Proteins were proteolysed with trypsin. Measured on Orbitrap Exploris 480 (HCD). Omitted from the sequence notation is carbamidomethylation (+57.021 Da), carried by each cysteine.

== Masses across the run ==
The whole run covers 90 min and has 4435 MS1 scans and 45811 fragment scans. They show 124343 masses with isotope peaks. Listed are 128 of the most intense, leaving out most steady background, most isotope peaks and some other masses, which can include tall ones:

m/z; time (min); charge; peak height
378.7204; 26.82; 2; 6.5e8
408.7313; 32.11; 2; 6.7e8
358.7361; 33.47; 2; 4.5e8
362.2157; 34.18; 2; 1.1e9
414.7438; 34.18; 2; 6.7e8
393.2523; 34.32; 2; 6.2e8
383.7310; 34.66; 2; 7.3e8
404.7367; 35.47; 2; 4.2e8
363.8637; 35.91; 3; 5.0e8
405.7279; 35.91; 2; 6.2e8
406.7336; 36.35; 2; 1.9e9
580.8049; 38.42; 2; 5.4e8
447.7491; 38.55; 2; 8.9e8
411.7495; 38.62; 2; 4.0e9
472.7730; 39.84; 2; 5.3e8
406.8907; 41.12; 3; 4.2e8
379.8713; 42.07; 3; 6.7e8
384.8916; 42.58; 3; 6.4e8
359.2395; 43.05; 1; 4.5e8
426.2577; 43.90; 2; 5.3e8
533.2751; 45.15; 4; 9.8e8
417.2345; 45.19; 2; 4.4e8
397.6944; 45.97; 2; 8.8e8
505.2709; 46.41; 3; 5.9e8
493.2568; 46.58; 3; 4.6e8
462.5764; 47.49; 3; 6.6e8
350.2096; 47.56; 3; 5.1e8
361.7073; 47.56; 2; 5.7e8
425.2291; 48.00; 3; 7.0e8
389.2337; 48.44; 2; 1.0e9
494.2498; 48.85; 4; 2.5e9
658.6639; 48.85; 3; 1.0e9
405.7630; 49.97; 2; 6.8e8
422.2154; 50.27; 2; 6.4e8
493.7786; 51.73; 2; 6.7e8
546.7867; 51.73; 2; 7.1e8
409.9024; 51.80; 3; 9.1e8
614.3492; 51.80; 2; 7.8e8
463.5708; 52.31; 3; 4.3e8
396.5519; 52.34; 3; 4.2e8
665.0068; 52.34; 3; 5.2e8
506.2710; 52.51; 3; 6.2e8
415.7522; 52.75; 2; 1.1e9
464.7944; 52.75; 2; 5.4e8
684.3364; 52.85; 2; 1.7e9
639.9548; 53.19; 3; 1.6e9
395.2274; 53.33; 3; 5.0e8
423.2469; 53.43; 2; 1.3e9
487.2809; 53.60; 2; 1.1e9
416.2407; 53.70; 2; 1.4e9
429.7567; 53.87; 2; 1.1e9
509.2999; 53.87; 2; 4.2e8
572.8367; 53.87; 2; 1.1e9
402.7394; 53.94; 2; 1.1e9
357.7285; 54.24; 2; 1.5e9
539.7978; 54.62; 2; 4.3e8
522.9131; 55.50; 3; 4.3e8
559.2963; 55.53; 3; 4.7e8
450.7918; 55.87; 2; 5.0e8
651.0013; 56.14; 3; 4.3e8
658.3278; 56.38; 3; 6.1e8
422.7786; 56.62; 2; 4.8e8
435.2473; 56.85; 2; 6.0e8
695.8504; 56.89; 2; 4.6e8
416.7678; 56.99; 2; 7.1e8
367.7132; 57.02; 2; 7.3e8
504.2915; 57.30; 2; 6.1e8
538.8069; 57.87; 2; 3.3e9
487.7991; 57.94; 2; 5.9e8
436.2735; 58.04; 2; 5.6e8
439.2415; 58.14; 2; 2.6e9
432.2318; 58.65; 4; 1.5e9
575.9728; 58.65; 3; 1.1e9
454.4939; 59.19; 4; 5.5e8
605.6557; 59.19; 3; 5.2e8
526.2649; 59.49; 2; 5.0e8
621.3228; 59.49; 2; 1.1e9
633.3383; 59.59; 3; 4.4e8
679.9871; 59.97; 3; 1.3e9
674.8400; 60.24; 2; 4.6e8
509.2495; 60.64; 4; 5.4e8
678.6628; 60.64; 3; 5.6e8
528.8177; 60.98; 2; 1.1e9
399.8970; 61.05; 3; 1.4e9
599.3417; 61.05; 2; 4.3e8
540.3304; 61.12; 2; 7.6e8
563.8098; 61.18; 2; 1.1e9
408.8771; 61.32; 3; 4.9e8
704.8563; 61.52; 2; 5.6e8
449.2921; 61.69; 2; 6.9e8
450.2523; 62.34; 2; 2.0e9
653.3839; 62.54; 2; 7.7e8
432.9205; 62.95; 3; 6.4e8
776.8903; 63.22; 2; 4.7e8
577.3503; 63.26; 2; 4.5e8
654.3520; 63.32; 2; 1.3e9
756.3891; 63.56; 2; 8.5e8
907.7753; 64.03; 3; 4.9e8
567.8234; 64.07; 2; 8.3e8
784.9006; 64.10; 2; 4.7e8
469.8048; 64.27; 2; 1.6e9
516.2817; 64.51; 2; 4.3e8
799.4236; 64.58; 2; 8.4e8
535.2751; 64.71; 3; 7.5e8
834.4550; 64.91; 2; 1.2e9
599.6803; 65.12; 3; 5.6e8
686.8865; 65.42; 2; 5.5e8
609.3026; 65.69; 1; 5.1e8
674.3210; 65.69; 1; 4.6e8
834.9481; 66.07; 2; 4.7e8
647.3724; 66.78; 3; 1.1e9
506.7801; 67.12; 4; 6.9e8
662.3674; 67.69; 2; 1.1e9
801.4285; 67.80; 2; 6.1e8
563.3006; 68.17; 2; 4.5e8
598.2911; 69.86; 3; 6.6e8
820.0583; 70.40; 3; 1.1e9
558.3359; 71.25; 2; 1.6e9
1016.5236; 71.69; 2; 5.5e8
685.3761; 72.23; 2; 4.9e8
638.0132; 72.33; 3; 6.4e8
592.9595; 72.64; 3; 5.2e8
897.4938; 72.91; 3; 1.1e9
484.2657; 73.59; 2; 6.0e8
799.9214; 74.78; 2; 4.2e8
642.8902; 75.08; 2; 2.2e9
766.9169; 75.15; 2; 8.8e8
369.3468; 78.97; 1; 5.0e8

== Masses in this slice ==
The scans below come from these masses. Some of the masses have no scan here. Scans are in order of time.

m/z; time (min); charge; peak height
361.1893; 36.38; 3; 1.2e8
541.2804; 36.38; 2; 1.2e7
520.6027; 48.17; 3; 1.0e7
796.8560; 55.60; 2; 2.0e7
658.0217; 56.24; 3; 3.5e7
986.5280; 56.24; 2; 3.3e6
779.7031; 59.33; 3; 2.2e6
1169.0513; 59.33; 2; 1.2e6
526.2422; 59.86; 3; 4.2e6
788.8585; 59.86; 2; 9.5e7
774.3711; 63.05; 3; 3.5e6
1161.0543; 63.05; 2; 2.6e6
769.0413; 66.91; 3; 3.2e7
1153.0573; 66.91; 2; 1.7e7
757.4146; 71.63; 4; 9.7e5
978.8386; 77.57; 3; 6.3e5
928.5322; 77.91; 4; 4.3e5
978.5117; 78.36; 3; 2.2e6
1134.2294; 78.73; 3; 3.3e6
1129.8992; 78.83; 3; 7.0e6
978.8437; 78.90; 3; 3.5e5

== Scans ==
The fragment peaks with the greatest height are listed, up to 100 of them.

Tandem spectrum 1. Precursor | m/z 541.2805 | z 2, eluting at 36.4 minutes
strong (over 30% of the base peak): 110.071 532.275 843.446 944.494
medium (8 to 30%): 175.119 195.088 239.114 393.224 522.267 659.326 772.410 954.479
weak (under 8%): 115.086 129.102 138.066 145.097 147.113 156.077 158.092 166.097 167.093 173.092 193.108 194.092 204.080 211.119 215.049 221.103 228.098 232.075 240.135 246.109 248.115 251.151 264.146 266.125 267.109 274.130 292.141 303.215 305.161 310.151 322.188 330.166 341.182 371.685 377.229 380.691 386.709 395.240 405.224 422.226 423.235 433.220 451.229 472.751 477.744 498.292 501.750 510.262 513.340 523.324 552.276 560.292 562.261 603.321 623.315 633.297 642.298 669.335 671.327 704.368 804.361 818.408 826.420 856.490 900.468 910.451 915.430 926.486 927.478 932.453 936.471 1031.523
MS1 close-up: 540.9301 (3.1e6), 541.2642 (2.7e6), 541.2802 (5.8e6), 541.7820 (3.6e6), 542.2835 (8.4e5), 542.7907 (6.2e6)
Peptide matches:
* HTALHEAFR (0.99)
Peak labels:
- immonium H, 110.07
- int TA-CO, 145.10
- y1-NH3, 158.09
- int TA, 173.09
- y1, 175.12
- a2, 211.12
- b2-H2O, 221.10
- b2, 239.11
- int LH, 251.15
- int HE, 267.11
- b3-H2O, 292.14
- y2-NH3, 305.16
- b3, 310.15
- y2, 322.19
- y5 2+, 330.17
- b7-H2O 2+, 371.69
- b7 2+, 380.69
- y6 2+, 386.71
- y3, 393.22
- a4, 395.24
- b4-H2O, 405.22
- y7 2+, 422.23
- b4, 423.24
- int ALHE, 451.23
- y8 2+, 472.75
- y4, 522.27
- precursor-H2O 2+, 532.28
- b5, 560.29
- y5-NH3, 642.30
- y5, 659.33
- b6-H2O, 671.33
- y6, 772.41
- y7-NH3, 826.42
- y7, 843.45
- y8-H2O, 926.49
- y8, 944.49

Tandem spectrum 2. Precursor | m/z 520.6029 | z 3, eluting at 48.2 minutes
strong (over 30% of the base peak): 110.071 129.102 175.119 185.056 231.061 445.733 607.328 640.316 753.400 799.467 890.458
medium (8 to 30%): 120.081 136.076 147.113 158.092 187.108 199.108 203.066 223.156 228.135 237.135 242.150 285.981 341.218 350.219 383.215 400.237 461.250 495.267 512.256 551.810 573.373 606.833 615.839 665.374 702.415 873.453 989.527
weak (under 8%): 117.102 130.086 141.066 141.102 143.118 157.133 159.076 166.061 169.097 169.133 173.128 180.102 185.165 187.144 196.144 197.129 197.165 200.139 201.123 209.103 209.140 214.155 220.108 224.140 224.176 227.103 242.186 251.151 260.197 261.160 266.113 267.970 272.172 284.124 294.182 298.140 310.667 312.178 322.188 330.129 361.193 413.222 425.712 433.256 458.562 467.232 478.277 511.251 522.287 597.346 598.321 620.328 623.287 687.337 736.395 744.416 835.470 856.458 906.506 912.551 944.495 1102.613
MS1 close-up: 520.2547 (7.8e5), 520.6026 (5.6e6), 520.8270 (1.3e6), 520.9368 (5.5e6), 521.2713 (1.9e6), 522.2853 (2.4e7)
Peptide matches:
* DDVQLVHIQEAHR (0.99)
Peak labels:
- immonium H, 110.07
- y1-NH3, 158.09
- y1, 175.12
- int VQ-CO, 200.14
- a2, 203.07
- int AH, 209.10
- int VH-CO, 209.14
- int QL-CO, 214.16
- int HI-CO, 223.16
- int VQ, 228.14
- b2, 231.06
- int VH, 237.14
- int QL, 242.15
- int HI, 251.15
- y2, 312.18
- b3, 330.13
- int VQL, 341.22
- int LVH, 350.22
- y3, 383.22
- y7 2+, 445.73
- int QLVH, 478.28
- y8 2+, 495.27
- y4, 512.26
- y9 2+, 551.81
- y10-H2O 2+, 606.83
- y10-NH3 2+, 607.33
- y10 2+, 615.84
- y5-NH3, 623.29
- y5, 640.32
- y11 2+, 665.37
- y6, 753.40
- y7, 890.46
- y8, 989.53
- y9, 1102.61

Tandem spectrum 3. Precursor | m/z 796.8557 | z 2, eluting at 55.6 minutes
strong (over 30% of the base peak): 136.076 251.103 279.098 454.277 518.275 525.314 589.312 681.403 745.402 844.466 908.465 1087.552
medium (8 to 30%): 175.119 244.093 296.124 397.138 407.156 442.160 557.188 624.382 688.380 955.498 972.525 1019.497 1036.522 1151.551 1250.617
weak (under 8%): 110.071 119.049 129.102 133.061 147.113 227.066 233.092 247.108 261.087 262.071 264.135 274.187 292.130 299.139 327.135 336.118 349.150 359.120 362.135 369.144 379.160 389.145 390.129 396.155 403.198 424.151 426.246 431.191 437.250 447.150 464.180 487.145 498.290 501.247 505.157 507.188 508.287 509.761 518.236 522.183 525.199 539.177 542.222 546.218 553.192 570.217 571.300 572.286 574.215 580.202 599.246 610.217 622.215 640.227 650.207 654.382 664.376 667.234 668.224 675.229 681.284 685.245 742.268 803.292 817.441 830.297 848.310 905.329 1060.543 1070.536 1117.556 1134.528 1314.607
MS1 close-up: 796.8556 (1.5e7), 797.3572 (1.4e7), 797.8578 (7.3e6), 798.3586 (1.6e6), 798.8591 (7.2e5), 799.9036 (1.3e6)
Peptide matches:
* DYYDQYGVAPM[Oxidation]VR (0.99)
Peak labels:
- immonium Y, 136.08
- y1, 175.12
- int DQ, 244.09
- a2, 251.10
- b2-H2O, 261.09
- int QY-CO, 264.14
- y2, 274.19
- b2, 279.10
- int QY, 292.13
- int YY-CO, 299.14
- int YY, 327.14
- int QYG, 349.15
- int YDQ, 407.16
- b3-H2O, 424.15
- b3, 442.16
- y4-CH4SO, 454.28
- int DQYG, 464.18
- y4-NH3, 501.25
- y4, 518.28
- y5-CH4SO, 525.31
- b4-H2O, 539.18
- b4, 557.19
- int YYDQ, 570.22
- y5-NH3, 572.29
- y5, 589.31
- y6-CH4SO, 624.38
- b5-H2O, 667.23
- b5-NH3, 668.22
- y7-CH4SO, 681.40
- b5, 685.25
- y6, 688.38
- y7, 745.40
- b6-H2O, 830.30
- y8-CH4SO, 844.47
- b6, 848.31
- b7, 905.33
- y8, 908.47
- y9-CH4SO, 972.53
- y9-NH3, 1019.50
- y9, 1036.52
- y10-CH4SO, 1087.55
- y10-NH3, 1134.53
- y10, 1151.55
- y11-CH4SO, 1250.62
- y11, 1314.61

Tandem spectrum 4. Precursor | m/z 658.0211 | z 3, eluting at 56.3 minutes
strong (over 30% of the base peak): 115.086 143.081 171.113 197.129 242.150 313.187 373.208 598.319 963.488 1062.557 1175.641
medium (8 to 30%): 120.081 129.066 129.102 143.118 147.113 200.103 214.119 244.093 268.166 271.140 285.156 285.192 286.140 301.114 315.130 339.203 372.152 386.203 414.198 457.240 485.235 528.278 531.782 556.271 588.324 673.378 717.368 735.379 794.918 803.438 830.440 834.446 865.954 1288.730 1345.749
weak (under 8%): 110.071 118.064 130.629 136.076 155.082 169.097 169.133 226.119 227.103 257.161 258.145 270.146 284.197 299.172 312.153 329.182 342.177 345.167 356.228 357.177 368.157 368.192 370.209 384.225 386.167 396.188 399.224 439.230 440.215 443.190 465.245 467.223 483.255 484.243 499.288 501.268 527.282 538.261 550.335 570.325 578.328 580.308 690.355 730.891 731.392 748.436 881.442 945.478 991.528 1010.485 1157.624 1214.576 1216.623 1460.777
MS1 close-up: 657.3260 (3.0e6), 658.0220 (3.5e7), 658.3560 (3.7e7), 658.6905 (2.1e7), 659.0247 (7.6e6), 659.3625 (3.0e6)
Peptide matches:
* AAVAAGADGIIVEVHPQPEK (0.99)
Peak labels:
- immonium H, 110.07
- a2, 115.09
- int AG, 129.07
- y1-H2O, 129.10
- b2, 143.08
- int AV-CO, 143.12
- y1, 147.11
- int AV, 171.11
- int AAG, 200.10
- int PQ, 226.12
- int PE, 227.10
- b3, 242.15
- int GAD, 244.09
- y2-H2O, 258.15
- int AAGA, 271.14
- int GII, 284.20
- a4, 285.19
- int DGI, 286.14
- int VAAG, 299.17
- int GADG, 301.11
- b4, 313.19
- int AGAD, 315.13
- a5, 356.23
- int ADGI, 357.18
- y6 2+, 368.19
- y3, 373.21
- b5, 384.23
- int DGII, 399.22
- int VEVH, 465.25
- y4-H2O, 483.26
- y4-NH3, 484.24
- y4, 501.27
- y9 2+, 531.78
- y5-H2O, 580.31
- y10 2+, 588.32
- y5, 598.32
- y12 2+, 673.38
- y6-H2O, 717.37
- y13 2+, 730.89
- y13 2+ isotope, 731.39
- y6, 735.38
- y15 2+, 794.92
- y16 2+, 830.44
- y7, 834.45
- y17 2+, 865.95
- y8-H2O, 945.48
- y8, 963.49
- y9, 1062.56
- y10-H2O, 1157.62
- y10, 1175.64
- y11, 1288.73
- y12, 1345.75
- y13, 1460.78

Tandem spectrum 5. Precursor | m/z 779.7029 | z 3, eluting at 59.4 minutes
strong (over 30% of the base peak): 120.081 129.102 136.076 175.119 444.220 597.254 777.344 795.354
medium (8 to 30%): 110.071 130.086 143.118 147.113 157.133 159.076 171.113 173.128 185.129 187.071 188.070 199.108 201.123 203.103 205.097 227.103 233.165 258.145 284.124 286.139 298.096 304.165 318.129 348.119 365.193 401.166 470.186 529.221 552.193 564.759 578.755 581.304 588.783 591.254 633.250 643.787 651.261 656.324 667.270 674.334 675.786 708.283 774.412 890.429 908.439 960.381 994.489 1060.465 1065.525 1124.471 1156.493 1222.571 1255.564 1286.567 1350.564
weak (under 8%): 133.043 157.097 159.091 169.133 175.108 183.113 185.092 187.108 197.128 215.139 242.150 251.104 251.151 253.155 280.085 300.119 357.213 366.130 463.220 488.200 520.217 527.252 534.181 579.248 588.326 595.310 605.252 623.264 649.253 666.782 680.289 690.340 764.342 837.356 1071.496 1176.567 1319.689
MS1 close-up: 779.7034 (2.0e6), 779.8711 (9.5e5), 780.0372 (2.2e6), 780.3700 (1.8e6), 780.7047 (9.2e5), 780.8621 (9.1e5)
Peptide matches:
* TTDVTGVVTLPEGTEM[Oxidation]VM[Oxidation]PGDR (0.90)
Peak labels:
- a2, 175.11
- y1, 175.12
- b2-H2O, 185.09
- b2, 203.10
- b3-H2O, 300.12
- b3, 318.13
- y4, 444.22
- y5, 591.25
- y12-CH4SO 2+, 643.79
- b7-H2O, 656.32
- y12-H2O 2+, 666.78
- y12-NH3 2+, 667.27
- b7, 674.33
- y12 2+, 675.79
- y7, 837.36
- y10-CH4SO, 1060.47
- y10, 1124.47
- y12-CH4SO, 1286.57
- y12, 1350.56

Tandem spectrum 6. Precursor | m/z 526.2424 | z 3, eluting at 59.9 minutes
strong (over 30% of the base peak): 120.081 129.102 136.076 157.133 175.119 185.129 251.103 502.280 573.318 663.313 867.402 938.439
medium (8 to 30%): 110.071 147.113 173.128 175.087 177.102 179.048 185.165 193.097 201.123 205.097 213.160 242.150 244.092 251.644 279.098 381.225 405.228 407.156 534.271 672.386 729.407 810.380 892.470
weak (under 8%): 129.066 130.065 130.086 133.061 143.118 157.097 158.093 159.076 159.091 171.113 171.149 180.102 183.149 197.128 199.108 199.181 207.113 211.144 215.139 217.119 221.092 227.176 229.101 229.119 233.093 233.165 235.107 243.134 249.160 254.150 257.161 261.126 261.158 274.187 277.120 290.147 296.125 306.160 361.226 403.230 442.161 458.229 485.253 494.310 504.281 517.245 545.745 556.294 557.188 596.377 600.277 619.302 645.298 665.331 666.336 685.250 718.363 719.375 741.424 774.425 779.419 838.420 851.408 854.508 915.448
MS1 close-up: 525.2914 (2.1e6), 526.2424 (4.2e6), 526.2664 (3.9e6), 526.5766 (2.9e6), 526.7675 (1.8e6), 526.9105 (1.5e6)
Against scan 3, the neutral mass is about 15.99 Da lighter. Shared peaks include scan 3's b2, b3, b4, b5, y1 and y2. Shifted by that mass: that scan's y4 to 502.28, y5 to 573.32, y6 to 672.39, y7 to 729.41, y8 to 892.47.
Peptide matches:
* DYYDQYGVAPMVR (0.99)
Peak labels:
- immonium Y, 136.08
- y1-NH3, 158.09
- y1, 175.12
- a2, 251.10
- y4 2+, 251.64
- y2-NH3, 257.16
- y2, 274.19
- b2, 279.10
- y3, 405.23
- int YDQ, 407.16
- b3, 442.16
- y4-NH3, 485.25
- y4, 502.28
- y5-NH3, 556.29
- b4, 557.19
- y5, 573.32
- y6, 672.39
- b5, 685.25
- y7, 729.41
- y8, 892.47
Likely also present: LAGFEMIDR, charge 2, m/z 526.27; its peaks: b2 185.13, b3 242.15, y2 290.15, y3 403.23, y4 534.27, y5 663.31, y6 810.38, y7 867.40, y8 938.44

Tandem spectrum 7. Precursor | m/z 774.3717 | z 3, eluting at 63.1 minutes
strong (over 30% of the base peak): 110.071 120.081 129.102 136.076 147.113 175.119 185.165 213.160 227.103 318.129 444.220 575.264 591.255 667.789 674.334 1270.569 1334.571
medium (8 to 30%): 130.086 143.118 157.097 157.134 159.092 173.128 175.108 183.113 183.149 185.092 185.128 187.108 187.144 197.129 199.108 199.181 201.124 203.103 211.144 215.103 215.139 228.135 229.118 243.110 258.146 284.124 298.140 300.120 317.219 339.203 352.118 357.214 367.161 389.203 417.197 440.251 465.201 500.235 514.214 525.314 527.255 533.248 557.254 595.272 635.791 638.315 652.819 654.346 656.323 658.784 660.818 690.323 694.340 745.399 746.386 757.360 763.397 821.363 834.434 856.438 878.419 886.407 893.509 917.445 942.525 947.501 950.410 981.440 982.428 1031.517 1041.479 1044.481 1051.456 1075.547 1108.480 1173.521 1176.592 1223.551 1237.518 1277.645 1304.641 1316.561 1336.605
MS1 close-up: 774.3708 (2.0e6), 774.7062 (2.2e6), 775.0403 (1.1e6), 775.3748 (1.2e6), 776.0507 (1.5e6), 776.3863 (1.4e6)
Against scan 5, the neutral mass is about 15.99 Da lighter. Recurring here: that scan's b2, b3, b7, y1, y4 and y5. Shifted by that mass, divided by the ion's charge: that scan's y7 to 821.36, y10 to 1108.48, y12 to 1334.57, y12 2+ to 667.79.
Peptide matches:
* TTDVTGVVTLPEGTEMVM[Oxidation]PGDR (0.99)
Peak labels:
- a2, 175.11
- y1, 175.12
- b2-H2O, 185.09
- b2, 203.10
- int VTG, 258.15
- int PEG, 284.12
- b3-H2O, 300.12
- b3, 318.13
- int VTGV, 357.21
- a4, 389.20
- b4, 417.20
- y4, 444.22
- b5-H2O, 500.24
- int PEGTE, 514.21
- y5-CH4SO, 527.26
- b6-H2O, 557.25
- b6, 575.26
- y5, 591.26
- y12-CH4SO 2+, 635.79
- b7-H2O, 656.32
- y12-H2O 2+, 658.78
- y12 2+, 667.79
- b7, 674.33
- y6, 690.32
- y7-CH4SO, 757.36
- y7, 821.36
- b9-H2O, 856.44
- y8-CH4SO, 886.41
- y8, 950.41
- y10-CH4SO, 1044.48
- y9, 1051.46
- y10, 1108.48
- y11-CH4SO, 1173.52
- y11, 1237.52
- y12-CH4SO, 1270.57
- y12-H2O, 1316.56
- y12, 1334.57

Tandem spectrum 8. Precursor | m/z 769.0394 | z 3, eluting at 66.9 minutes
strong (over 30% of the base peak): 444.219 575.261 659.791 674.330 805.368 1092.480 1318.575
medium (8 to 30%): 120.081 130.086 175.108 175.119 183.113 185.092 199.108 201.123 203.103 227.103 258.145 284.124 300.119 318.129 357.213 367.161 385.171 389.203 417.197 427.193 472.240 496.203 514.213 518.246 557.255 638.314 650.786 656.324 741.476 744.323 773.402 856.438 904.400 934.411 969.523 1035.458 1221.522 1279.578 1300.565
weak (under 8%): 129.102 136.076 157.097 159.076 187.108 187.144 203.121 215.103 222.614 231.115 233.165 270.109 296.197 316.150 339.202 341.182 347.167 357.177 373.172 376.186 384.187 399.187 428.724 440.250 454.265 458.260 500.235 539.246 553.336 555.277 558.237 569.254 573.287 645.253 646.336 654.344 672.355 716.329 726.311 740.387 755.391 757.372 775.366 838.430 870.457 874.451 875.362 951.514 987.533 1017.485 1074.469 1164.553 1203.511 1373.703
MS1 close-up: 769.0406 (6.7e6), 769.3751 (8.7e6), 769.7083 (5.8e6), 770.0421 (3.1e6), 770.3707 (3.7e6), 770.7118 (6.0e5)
Compared with scan 7, the neutral mass is about 16.00 Da lighter. Shared peaks include that scan's b2, b3, b4, b6, b7, y1 and y4. Moved by the same mass: scan 7's y7 to 805.37, y8 to 934.41, y9 to 1035.46, y10 to 1092.48, y11 to 1221.52.
Peptide matches:
* TTDVTGVVTLPEGTEMVMPGDR (0.99)
Peak labels:
- int GV-CO, 129.10
- int GV, 157.10
- int TG, 159.08
- a2, 175.11
- y1, 175.12
- int VT-H2O, 183.11
- b2-H2O, 185.09
- int DV-CO, 187.11
- int PE-CO, 199.11
- int VT, 201.12
- b2, 203.10
- int MV-CO, 203.12
- int DV, 215.10
- y4 2+, 222.61
- int PE, 227.10
- int MV, 231.12
- int VTG, 258.15
- int PGD, 270.11
- int PEG, 284.12
- b3-H2O, 300.12
- int TDV, 316.15
- b3, 318.13
- y3, 347.17
- int VTGV, 357.21
- int DVTG, 373.17
- int PEGT, 385.17
- a4, 389.20
- b4-H2O, 399.19
- b4, 417.20
- y4-NH3, 427.19
- y4, 444.22
- b5-H2O, 500.24
- int PEGTE, 514.21
- b5, 518.25
- b6-H2O, 557.26
- y5-NH3, 558.24
- b6, 575.26
- int PEGTEM, 645.25
- a7, 646.34
- y12-H2O 2+, 650.79
- b7-H2O, 656.32
- y12 2+, 659.79
- b7, 674.33
- y13 2+, 716.33
- b8-H2O, 755.39
- b8, 773.40
- y7, 805.37
- b9-H2O, 856.44
- b9, 874.45
- y8, 934.41
- b10-H2O, 969.52
- b10, 987.53
- y9, 1035.46
- y10-H2O, 1074.47
- y10, 1092.48
- y11-H2O, 1203.51
- y11, 1221.52
- y12-H2O, 1300.57
- y12, 1318.58

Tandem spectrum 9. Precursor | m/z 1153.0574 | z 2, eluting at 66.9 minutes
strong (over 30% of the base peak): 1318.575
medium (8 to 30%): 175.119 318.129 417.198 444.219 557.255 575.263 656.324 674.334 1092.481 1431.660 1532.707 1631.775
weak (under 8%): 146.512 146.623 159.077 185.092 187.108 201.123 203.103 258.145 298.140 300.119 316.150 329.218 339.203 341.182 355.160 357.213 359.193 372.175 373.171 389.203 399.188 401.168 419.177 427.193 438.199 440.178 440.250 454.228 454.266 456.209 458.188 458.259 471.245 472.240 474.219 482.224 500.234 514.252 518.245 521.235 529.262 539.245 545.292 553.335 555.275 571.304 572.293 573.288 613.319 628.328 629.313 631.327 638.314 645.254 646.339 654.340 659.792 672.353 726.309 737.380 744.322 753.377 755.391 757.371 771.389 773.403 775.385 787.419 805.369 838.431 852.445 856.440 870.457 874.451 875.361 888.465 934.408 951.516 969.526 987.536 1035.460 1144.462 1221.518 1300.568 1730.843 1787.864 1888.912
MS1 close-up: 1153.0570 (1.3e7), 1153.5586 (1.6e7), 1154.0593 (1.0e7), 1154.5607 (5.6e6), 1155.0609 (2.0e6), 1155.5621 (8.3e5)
Same neutral mass as scan 8, at another charge and at about the same time. Recurring here: that scan's y4, y7, y8, y9, y10, y11, y12 and y12 2+.
Peptide matches:
* TTDVTGVVTLPEGTEMVMPGDR (0.99)
Peak labels:
- int TG, 159.08
- y1, 175.12
- b2-H2O, 185.09
- int VT, 201.12
- b2, 203.10
- int VTG, 258.15
- int TDV-H2O, 298.14
- b3-H2O, 300.12
- int TDV, 316.15
- b3, 318.13
- int VTGV, 357.21
- int DVTG, 373.17
- a4, 389.20
- b4-H2O, 399.19
- b4, 417.20
- y4-NH3, 427.19
- y4, 444.22
- b5-H2O, 500.23
- b5, 518.25
- b6-H2O, 557.26
- b6, 575.26
- int PEGTEM, 645.25
- a7, 646.34
- b7-H2O, 656.32
- y12 2+, 659.79
- b7, 674.33
- b8-H2O, 755.39
- b8, 773.40
- y7, 805.37
- b9-H2O, 856.44
- b9, 874.45
- y8, 934.41
- b10-H2O, 969.53
- b10, 987.54
- y9, 1035.46
- y10, 1092.48
- y11, 1221.52
- y12-H2O, 1300.57
- y12, 1318.58
- y13, 1431.66
- y14, 1532.71
- b16, 1631.78
- b17, 1730.84
- y17, 1787.86
- y18, 1888.91

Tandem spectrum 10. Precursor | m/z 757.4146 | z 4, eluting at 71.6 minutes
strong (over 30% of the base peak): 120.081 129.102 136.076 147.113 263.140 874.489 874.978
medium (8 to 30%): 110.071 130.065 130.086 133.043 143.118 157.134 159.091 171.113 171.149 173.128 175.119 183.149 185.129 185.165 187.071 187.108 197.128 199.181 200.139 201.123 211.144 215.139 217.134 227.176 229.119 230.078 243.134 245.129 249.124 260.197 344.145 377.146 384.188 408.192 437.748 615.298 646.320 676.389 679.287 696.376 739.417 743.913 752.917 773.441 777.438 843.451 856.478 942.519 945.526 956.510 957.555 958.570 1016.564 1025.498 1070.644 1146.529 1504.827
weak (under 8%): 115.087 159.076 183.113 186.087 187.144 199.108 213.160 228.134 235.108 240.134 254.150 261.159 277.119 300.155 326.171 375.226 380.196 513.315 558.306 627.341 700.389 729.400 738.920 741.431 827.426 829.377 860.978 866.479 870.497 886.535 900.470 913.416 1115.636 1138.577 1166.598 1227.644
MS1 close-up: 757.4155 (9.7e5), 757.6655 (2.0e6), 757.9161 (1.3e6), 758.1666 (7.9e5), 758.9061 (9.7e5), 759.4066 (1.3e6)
Peptide matches:
* IGTYSLAVLAHAHGIPFYVAAPTSTIDLK (0.90)
Peak labels:
- immonium H, 110.07
- immonium F, 120.08
- y1-H2O, 129.10
- y1-NH3, 130.09
- immonium Y, 136.08
- a2, 143.12
- y1, 147.11
- int LA-CO, 157.13
- int GT, 159.08
- b2, 171.11
- int SL-CO, 173.13
- int SL-H2O, 183.11
- int IP-CO, 183.15
- int LA, 185.13
- int VL-CO, 185.17
- int TI-CO, 187.14
- int TI-H2O, 197.13
- int PT, 199.11
- int SL, 201.12
- int IP, 211.14
- int VL, 213.16
- int TI, 215.14
- int PF-CO, 217.13
- int ID, 229.12
- int AAP, 240.13
- int PF, 245.13
- b3-H2O, 254.15
- y2, 260.20
- int YV, 263.14
- y3, 375.23
- int PFY, 408.19
- y8 2+, 437.75
- int PTSTID, 615.30
- y6, 676.39
- b14 2+, 696.38
- b15-H2O 2+, 743.91
- b15 2+, 752.92
- y7, 777.44
- y8-H2O, 856.48
- y8, 874.49
- b17 2+, 874.98
- y9, 945.53
- b18 2+, 956.51
- y10, 1016.56
- y11, 1115.64
- b15, 1504.83

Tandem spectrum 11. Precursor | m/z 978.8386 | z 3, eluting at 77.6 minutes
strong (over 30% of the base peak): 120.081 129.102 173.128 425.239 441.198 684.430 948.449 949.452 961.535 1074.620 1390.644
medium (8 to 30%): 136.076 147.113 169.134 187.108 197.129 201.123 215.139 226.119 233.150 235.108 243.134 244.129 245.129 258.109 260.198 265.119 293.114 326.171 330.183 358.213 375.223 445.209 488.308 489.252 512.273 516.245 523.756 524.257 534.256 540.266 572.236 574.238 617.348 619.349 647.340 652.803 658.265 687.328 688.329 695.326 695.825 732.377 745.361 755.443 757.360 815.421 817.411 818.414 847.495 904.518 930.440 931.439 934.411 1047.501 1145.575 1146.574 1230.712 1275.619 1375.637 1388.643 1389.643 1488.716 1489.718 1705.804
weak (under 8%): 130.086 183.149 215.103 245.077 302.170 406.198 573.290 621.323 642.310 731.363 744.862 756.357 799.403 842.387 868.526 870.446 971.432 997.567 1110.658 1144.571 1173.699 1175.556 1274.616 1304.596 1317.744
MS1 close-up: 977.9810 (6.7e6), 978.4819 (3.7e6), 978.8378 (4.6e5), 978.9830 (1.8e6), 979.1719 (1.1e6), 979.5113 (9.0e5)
Peptide matches:
* EYIGAIDN[Deamidated]GIQEALESGVLGGYPVLDIK (0.95)
Peak labels:
- y1-H2O, 129.10
- y1-NH3, 130.09
- immonium Y, 136.08
- y1, 147.11
- int SGV-H2O, 226.12
- int SGV, 244.13
- y2, 260.20
- a2, 265.12
- b2, 293.11
- y3, 375.22
- b3, 406.20
- int PVLD, 425.24
- b4-H2O, 445.21
- y4, 488.31
- b5-H2O, 516.25
- b5, 534.26
- a6, 619.35
- b6, 647.34
- y6, 684.43
- y7, 847.50
- y8, 904.52
- b9, 934.41
- y9, 961.54
- b10, 1047.50
- y10, 1074.62
- y11, 1173.70
- b11, 1175.56
- y12, 1230.71
- b12, 1304.60
- y13, 1317.74
- b13, 1375.64
- b14, 1488.72

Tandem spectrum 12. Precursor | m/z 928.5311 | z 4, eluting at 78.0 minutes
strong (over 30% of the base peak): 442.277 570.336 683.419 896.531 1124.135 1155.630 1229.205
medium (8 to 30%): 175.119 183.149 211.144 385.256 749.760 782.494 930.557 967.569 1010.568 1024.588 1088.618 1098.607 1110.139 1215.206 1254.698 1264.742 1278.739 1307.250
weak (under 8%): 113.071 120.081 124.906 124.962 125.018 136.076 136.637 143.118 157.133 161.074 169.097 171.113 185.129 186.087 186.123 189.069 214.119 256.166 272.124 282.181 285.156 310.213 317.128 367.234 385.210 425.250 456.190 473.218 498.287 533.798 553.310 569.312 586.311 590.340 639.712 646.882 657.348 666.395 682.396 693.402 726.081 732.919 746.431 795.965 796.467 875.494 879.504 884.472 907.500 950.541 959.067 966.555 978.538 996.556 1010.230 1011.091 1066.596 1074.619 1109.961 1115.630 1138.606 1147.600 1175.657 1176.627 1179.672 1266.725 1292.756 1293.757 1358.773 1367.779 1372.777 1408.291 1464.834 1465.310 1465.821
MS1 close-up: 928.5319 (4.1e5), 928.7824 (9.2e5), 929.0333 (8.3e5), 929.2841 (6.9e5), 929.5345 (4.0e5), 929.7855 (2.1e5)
Peptide matches:
* ALAELPSREVLLAQVLRGMQAPLVGMANVLQGPIR (0.99)
Peak labels:
- a2, 157.13
- int GM-CO, 161.07
- int AP, 169.10
- y1, 175.12
- int LP-CO, 183.15
- b2, 185.13
- int AN, 186.09
- int NV-CO, 186.12
- int GM, 189.07
- int LP, 211.14
- int NV, 214.12
- b3, 256.17
- int APL, 282.18
- int ANV, 285.16
- int PLV, 310.21
- int GMQ, 317.13
- int PLVG, 367.23
- b4, 385.21
- y3, 385.26
- y4-NH3, 425.25
- y4, 442.28
- b10 2+, 533.80
- y5-NH3, 553.31
- int PLVGMA, 569.31
- y5, 570.34
- b11 2+, 590.34
- b18 3+, 639.71
- b12 2+, 646.88
- y6-NH3, 666.40
- b13 2+, 682.40
- y6, 683.42
- b20 3+, 726.08
- y14 2+, 732.92
- b14 2+, 746.43
- b21 3+, 749.76
- y7, 782.49
- b15 2+, 795.97
- b15 2+ isotope, 796.47
- y8-NH3, 879.50
- y8, 896.53
- b17 2+, 930.56
- y9-NH3, 950.54
- b18 2+, 959.07
- y9, 967.57
- b29 3+, 1010.23
- b29 3+ isotope, 1010.57
- b19 2+, 1024.59
- b10, 1066.60
- b20 2+, 1088.62
- y10, 1098.61
- b21-NH3 2+, 1115.63
- b21 2+, 1124.14
- y11-NH3, 1138.61
- y11, 1155.63
- b11, 1179.67
- b23 2+, 1229.21
- y12, 1254.70
- y24 2+, 1266.73
- b24 2+, 1278.74
- b12, 1292.76
- b12 isotope, 1293.76
- b25 2+, 1307.25
- y13, 1367.78
- b26 2+, 1372.78
- b27 2+, 1408.29
- y14, 1464.83
- b28 2+, 1465.31
- b28 2+ isotope, 1465.82

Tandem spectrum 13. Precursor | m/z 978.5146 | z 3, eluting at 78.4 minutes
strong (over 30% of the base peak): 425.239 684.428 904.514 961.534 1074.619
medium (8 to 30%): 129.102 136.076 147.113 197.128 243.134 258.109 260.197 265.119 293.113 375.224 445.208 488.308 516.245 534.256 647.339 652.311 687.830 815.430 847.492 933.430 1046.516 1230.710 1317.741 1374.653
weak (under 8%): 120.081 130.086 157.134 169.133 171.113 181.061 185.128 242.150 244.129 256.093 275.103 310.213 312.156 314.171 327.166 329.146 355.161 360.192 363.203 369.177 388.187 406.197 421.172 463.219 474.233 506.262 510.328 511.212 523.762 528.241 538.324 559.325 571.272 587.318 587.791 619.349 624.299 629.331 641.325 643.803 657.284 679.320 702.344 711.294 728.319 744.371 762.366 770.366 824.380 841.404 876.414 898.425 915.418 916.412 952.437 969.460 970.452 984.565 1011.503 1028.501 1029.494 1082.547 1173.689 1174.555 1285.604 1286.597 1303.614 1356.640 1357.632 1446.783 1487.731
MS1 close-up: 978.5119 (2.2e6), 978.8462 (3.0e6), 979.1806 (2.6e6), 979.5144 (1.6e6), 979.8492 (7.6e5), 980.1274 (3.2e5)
Relative to scan 11, this peptide measures about 0.97 Da lighter. Shared peaks include that scan's y6, y7, y8, y9, y10, y11, y12 and y13. Moved by the same mass: scan 11's b9 to 933.43, b10 to 1046.52, b12 to 1303.61, b13 to 1374.65, b14 to 1487.73.
Peptide matches:
* EYIGAIDNGIQEALESGVLGGYPVLDIK (0.99)
Peak labels:
- y1-H2O, 129.10
- y1-NH3, 130.09
- immonium Y, 136.08
- y1, 147.11
- int AI-CO, 157.13
- int PV-CO, 169.13
- int IG, 171.11
- int AI, 185.13
- int PV, 197.13
- int IQ, 242.15
- int LE, 243.13
- int SGV, 244.13
- int QE, 258.11
- y2, 260.20
- a2, 265.12
- b2-H2O, 275.10
- b2, 293.11
- int PVL, 310.21
- int EAL, 314.17
- int QEA, 329.15
- int YPV, 360.19
- y3, 375.22
- b3-H2O, 388.19
- b3, 406.20
- int PVLD, 425.24
- b4-H2O, 445.21
- b4, 463.22
- y4, 488.31
- a5, 506.26
- b5-H2O, 516.25
- b5, 534.26
- int PVLDI, 538.32
- a6, 619.35
- b6-H2O, 629.33
- b6, 647.34
- y6, 684.43
- b7, 762.37
- y7, 847.49
- b8, 876.41
- y8, 904.51
- b9-H2O, 915.42
- b9-NH3, 916.41
- b9, 933.43
- y9, 961.53
- b10-H2O, 1028.50
- b10-NH3, 1029.49
- b10, 1046.52
- y10, 1074.62
- y11, 1173.69
- y12, 1230.71
- b12-H2O, 1285.60
- b12-NH3, 1286.60
- b12, 1303.61
- y13, 1317.74
- b13-H2O, 1356.64
- b13-NH3, 1357.63
- b13, 1374.65
- y14, 1446.78
- b14, 1487.73

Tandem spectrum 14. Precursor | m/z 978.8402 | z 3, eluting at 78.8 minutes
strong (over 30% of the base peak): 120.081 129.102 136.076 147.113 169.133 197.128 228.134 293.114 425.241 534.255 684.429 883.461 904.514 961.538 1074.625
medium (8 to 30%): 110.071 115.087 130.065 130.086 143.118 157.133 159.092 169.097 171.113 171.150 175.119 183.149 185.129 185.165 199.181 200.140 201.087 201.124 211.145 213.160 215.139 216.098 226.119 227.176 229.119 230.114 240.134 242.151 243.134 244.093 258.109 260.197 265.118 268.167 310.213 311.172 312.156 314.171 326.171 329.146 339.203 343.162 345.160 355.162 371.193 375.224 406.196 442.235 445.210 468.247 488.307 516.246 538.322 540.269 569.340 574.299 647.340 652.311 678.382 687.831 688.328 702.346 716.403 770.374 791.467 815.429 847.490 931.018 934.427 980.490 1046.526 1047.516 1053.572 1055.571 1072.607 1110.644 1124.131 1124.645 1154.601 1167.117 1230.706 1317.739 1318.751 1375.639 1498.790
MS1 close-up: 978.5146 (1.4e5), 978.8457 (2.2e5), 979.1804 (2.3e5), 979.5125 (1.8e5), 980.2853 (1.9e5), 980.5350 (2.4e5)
The same precursor as scan 11. Shared peaks include that scan's y4, y6, y7, y8, y9, y10, y12 and y13.
Peptide matches:
* EYIGAIDN[Deamidated]GIQEALESGVLGGYPVLDIK (0.90)
Peak labels:
- y1-H2O, 129.10
- y1-NH3, 130.09
- immonium Y, 136.08
- y1, 147.11
- int LGG, 228.13
- int IGA, 242.15
- y2, 260.20
- a2, 265.12
- b2, 293.11
- int PVL, 310.21
- int EAL, 314.17
- int QEA, 329.15
- int IQE, 371.19
- y3, 375.22
- b3, 406.20
- int PVLD, 425.24
- b4-H2O, 445.21
- y4, 488.31
- b5-H2O, 516.25
- b5, 534.26
- int PVLDI, 538.32
- b6, 647.34
- y6, 684.43
- y7, 847.49
- y8, 904.51
- y9, 961.54
- y10, 1074.63
- y12, 1230.71
- y13, 1317.74
- b13, 1375.64

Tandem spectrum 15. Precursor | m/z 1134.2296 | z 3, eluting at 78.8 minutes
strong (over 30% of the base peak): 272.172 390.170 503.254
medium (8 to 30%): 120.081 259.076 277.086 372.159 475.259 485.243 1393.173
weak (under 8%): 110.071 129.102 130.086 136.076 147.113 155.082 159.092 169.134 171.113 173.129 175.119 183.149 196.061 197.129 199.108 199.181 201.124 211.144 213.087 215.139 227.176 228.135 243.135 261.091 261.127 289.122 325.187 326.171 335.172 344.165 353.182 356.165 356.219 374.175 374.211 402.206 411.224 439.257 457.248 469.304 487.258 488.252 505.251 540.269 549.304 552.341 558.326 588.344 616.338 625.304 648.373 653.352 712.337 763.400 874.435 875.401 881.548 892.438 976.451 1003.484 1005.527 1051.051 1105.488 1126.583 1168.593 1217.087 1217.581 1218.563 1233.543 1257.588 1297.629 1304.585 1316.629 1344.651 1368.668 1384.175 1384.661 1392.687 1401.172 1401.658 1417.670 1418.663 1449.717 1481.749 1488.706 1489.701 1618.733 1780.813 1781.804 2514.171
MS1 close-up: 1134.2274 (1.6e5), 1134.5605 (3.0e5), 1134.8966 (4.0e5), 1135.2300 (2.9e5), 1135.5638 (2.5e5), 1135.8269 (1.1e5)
Peptide matches:
* EM[Oxidation]LLIPGPTPVVDEIYEALAQETYSHTDPR (0.99)
Peak labels:
- immonium H, 110.07
- immonium Y, 136.08
- int PG, 155.08
- int PV-CO, 169.13
- int PT-CO, 171.11
- y1, 175.12
- int IP-CO, 183.15
- int PV, 197.13
- int PT, 199.11
- int LL-CO, 199.18
- int IP, 211.14
- b2-CH4SO, 213.09
- int EI-CO, 215.14
- int LL, 227.18
- int EI, 243.14
- b2-H2O, 259.08
- int M[Oxidation]L, 261.13
- y2, 272.17
- b2, 277.09
- b3-CH4SO, 326.17
- int PGPT, 353.18
- b3-H2O, 372.16
- int M[Oxidation]LL, 374.21
- b3, 390.17
- int PVVD, 411.22
- b4-CH4SO, 439.26
- a4, 475.26
- b4-H2O, 485.24
- y4, 488.25
- b4, 503.25
- int PVVDE, 540.27
- int PGPTPV, 549.30
- b5-CH4SO, 552.34
- a5, 588.34
- b5, 616.34
- y5, 625.30
- int PVVDEI, 653.35
- y6, 712.34
- y7, 875.40
- y8, 976.45
- y9, 1105.49
- y21 2+, 1217.09
- y21 2+ isotope, 1217.58
- y10, 1233.54
- y11, 1304.59
- y24 2+, 1344.65
- y25-H2O 2+, 1384.18
- y25-NH3 2+, 1384.66
- y25 2+, 1393.17
- y12, 1417.67
- y12 isotope, 1418.66
- y26 2+, 1449.72
- y13, 1488.71
- y13 isotope, 1489.70
- y15, 1780.81
- y15 isotope, 1781.80

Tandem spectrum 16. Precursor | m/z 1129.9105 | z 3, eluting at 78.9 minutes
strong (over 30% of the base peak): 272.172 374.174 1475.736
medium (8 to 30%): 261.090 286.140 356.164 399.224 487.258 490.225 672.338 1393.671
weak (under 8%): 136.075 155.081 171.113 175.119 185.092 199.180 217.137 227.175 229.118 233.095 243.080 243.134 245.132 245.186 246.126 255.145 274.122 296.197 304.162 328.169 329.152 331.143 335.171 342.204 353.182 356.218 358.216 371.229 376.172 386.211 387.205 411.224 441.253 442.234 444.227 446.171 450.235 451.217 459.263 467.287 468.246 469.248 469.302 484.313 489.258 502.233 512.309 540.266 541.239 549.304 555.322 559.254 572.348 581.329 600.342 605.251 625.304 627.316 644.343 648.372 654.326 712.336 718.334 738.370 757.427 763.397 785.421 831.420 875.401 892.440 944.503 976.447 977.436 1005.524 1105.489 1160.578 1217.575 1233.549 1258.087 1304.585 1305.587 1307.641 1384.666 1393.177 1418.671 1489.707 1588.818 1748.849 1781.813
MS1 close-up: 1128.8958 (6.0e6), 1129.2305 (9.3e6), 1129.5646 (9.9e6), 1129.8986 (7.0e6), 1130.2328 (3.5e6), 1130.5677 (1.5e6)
Peptide matches:
* EMLLIPGPTPVVDEIYEALAQ[Deamidated]ETYSHTDPR as its M+2 isotope (0.50)
* EMLLIPGPTPVVDEIYEALAQETYSHTDPR as its M+3 isotope (0.40)
A deamidated peptide is hard to tell from a heavier isotope of the unmodified one.
Peak labels, taking the likeliest candidate:
- immonium Y, 136.08
- int PG, 155.08
- y1, 175.12
- int LL-CO, 199.18
- int ML-CO, 217.14
- int LL, 227.18
- a2, 233.10
- b2-H2O, 243.08
- int EI, 243.13
- int ML, 245.13
- y2-NH3, 255.15
- b2, 261.09
- y2, 272.17
- int PVV, 296.20
- int PGPT, 353.18
- b3-H2O, 356.16
- int MLL, 358.22
- b3, 374.17
- int PVVD, 411.22
- int PGPTP, 450.24
- a4, 459.26
- b4-H2O, 469.25
- b4, 487.26
- int PVVDE, 540.27
- int PGPTPV, 549.30
- a5, 572.35
- b5, 600.34
- y5, 625.30
- y6, 712.34
- y7, 875.40
- y8, 976.45
- y9, 1105.49
- y21 2+, 1217.58
- y25-H2O 2+, 1384.67
- y25 2+, 1393.67
- y13, 1489.71
- y15, 1781.81

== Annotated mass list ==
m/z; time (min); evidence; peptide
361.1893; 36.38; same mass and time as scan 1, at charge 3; HTALHEAFR
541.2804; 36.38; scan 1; HTALHEAFR
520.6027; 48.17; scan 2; DDVQLVHIQEAHR
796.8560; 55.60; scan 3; DYYDQYGVAPM[Oxidation]VR
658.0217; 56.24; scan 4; AAVAAGADGIIVEVHPQPEK
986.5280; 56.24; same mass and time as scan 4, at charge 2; AAVAAGADGIIVEVHPQPEK
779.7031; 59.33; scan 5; TTDVTGVVTLPEGTEM[Oxidation]VM[Oxidation]PGDR
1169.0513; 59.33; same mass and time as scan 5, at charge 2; TTDVTGVVTLPEGTEM[Oxidation]VM[Oxidation]PGDR
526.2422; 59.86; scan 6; DYYDQYGVAPMVR
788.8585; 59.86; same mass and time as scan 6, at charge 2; DYYDQYGVAPMVR
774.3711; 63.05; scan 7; TTDVTGVVTLPEGTEMVM[Oxidation]PGDR
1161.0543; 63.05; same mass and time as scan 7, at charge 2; TTDVTGVVTLPEGTEMVM[Oxidation]PGDR
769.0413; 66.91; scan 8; TTDVTGVVTLPEGTEMVMPGDR
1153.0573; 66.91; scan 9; TTDVTGVVTLPEGTEMVMPGDR
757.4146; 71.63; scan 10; IGTYSLAVLAHAHGIPFYVAAPTSTIDLK
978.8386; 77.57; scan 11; EYIGAIDN[Deamidated]GIQEALESGVLGGYPVLDIK
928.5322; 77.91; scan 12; ALAELPSREVLLAQVLRGMQAPLVGMANVLQGPIR
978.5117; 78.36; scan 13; EYIGAIDNGIQEALESGVLGGYPVLDIK
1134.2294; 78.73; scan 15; EM[Oxidation]LLIPGPTPVVDEIYEALAQETYSHTDPR
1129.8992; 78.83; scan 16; EMLLIPGPTPVVDEIYEALAQ[Deamidated]ETYSHTDPR as its M+2 isotope (uncertain)
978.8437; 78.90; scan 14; EYIGAIDN[Deamidated]GIQEALESGVLGGYPVLDIK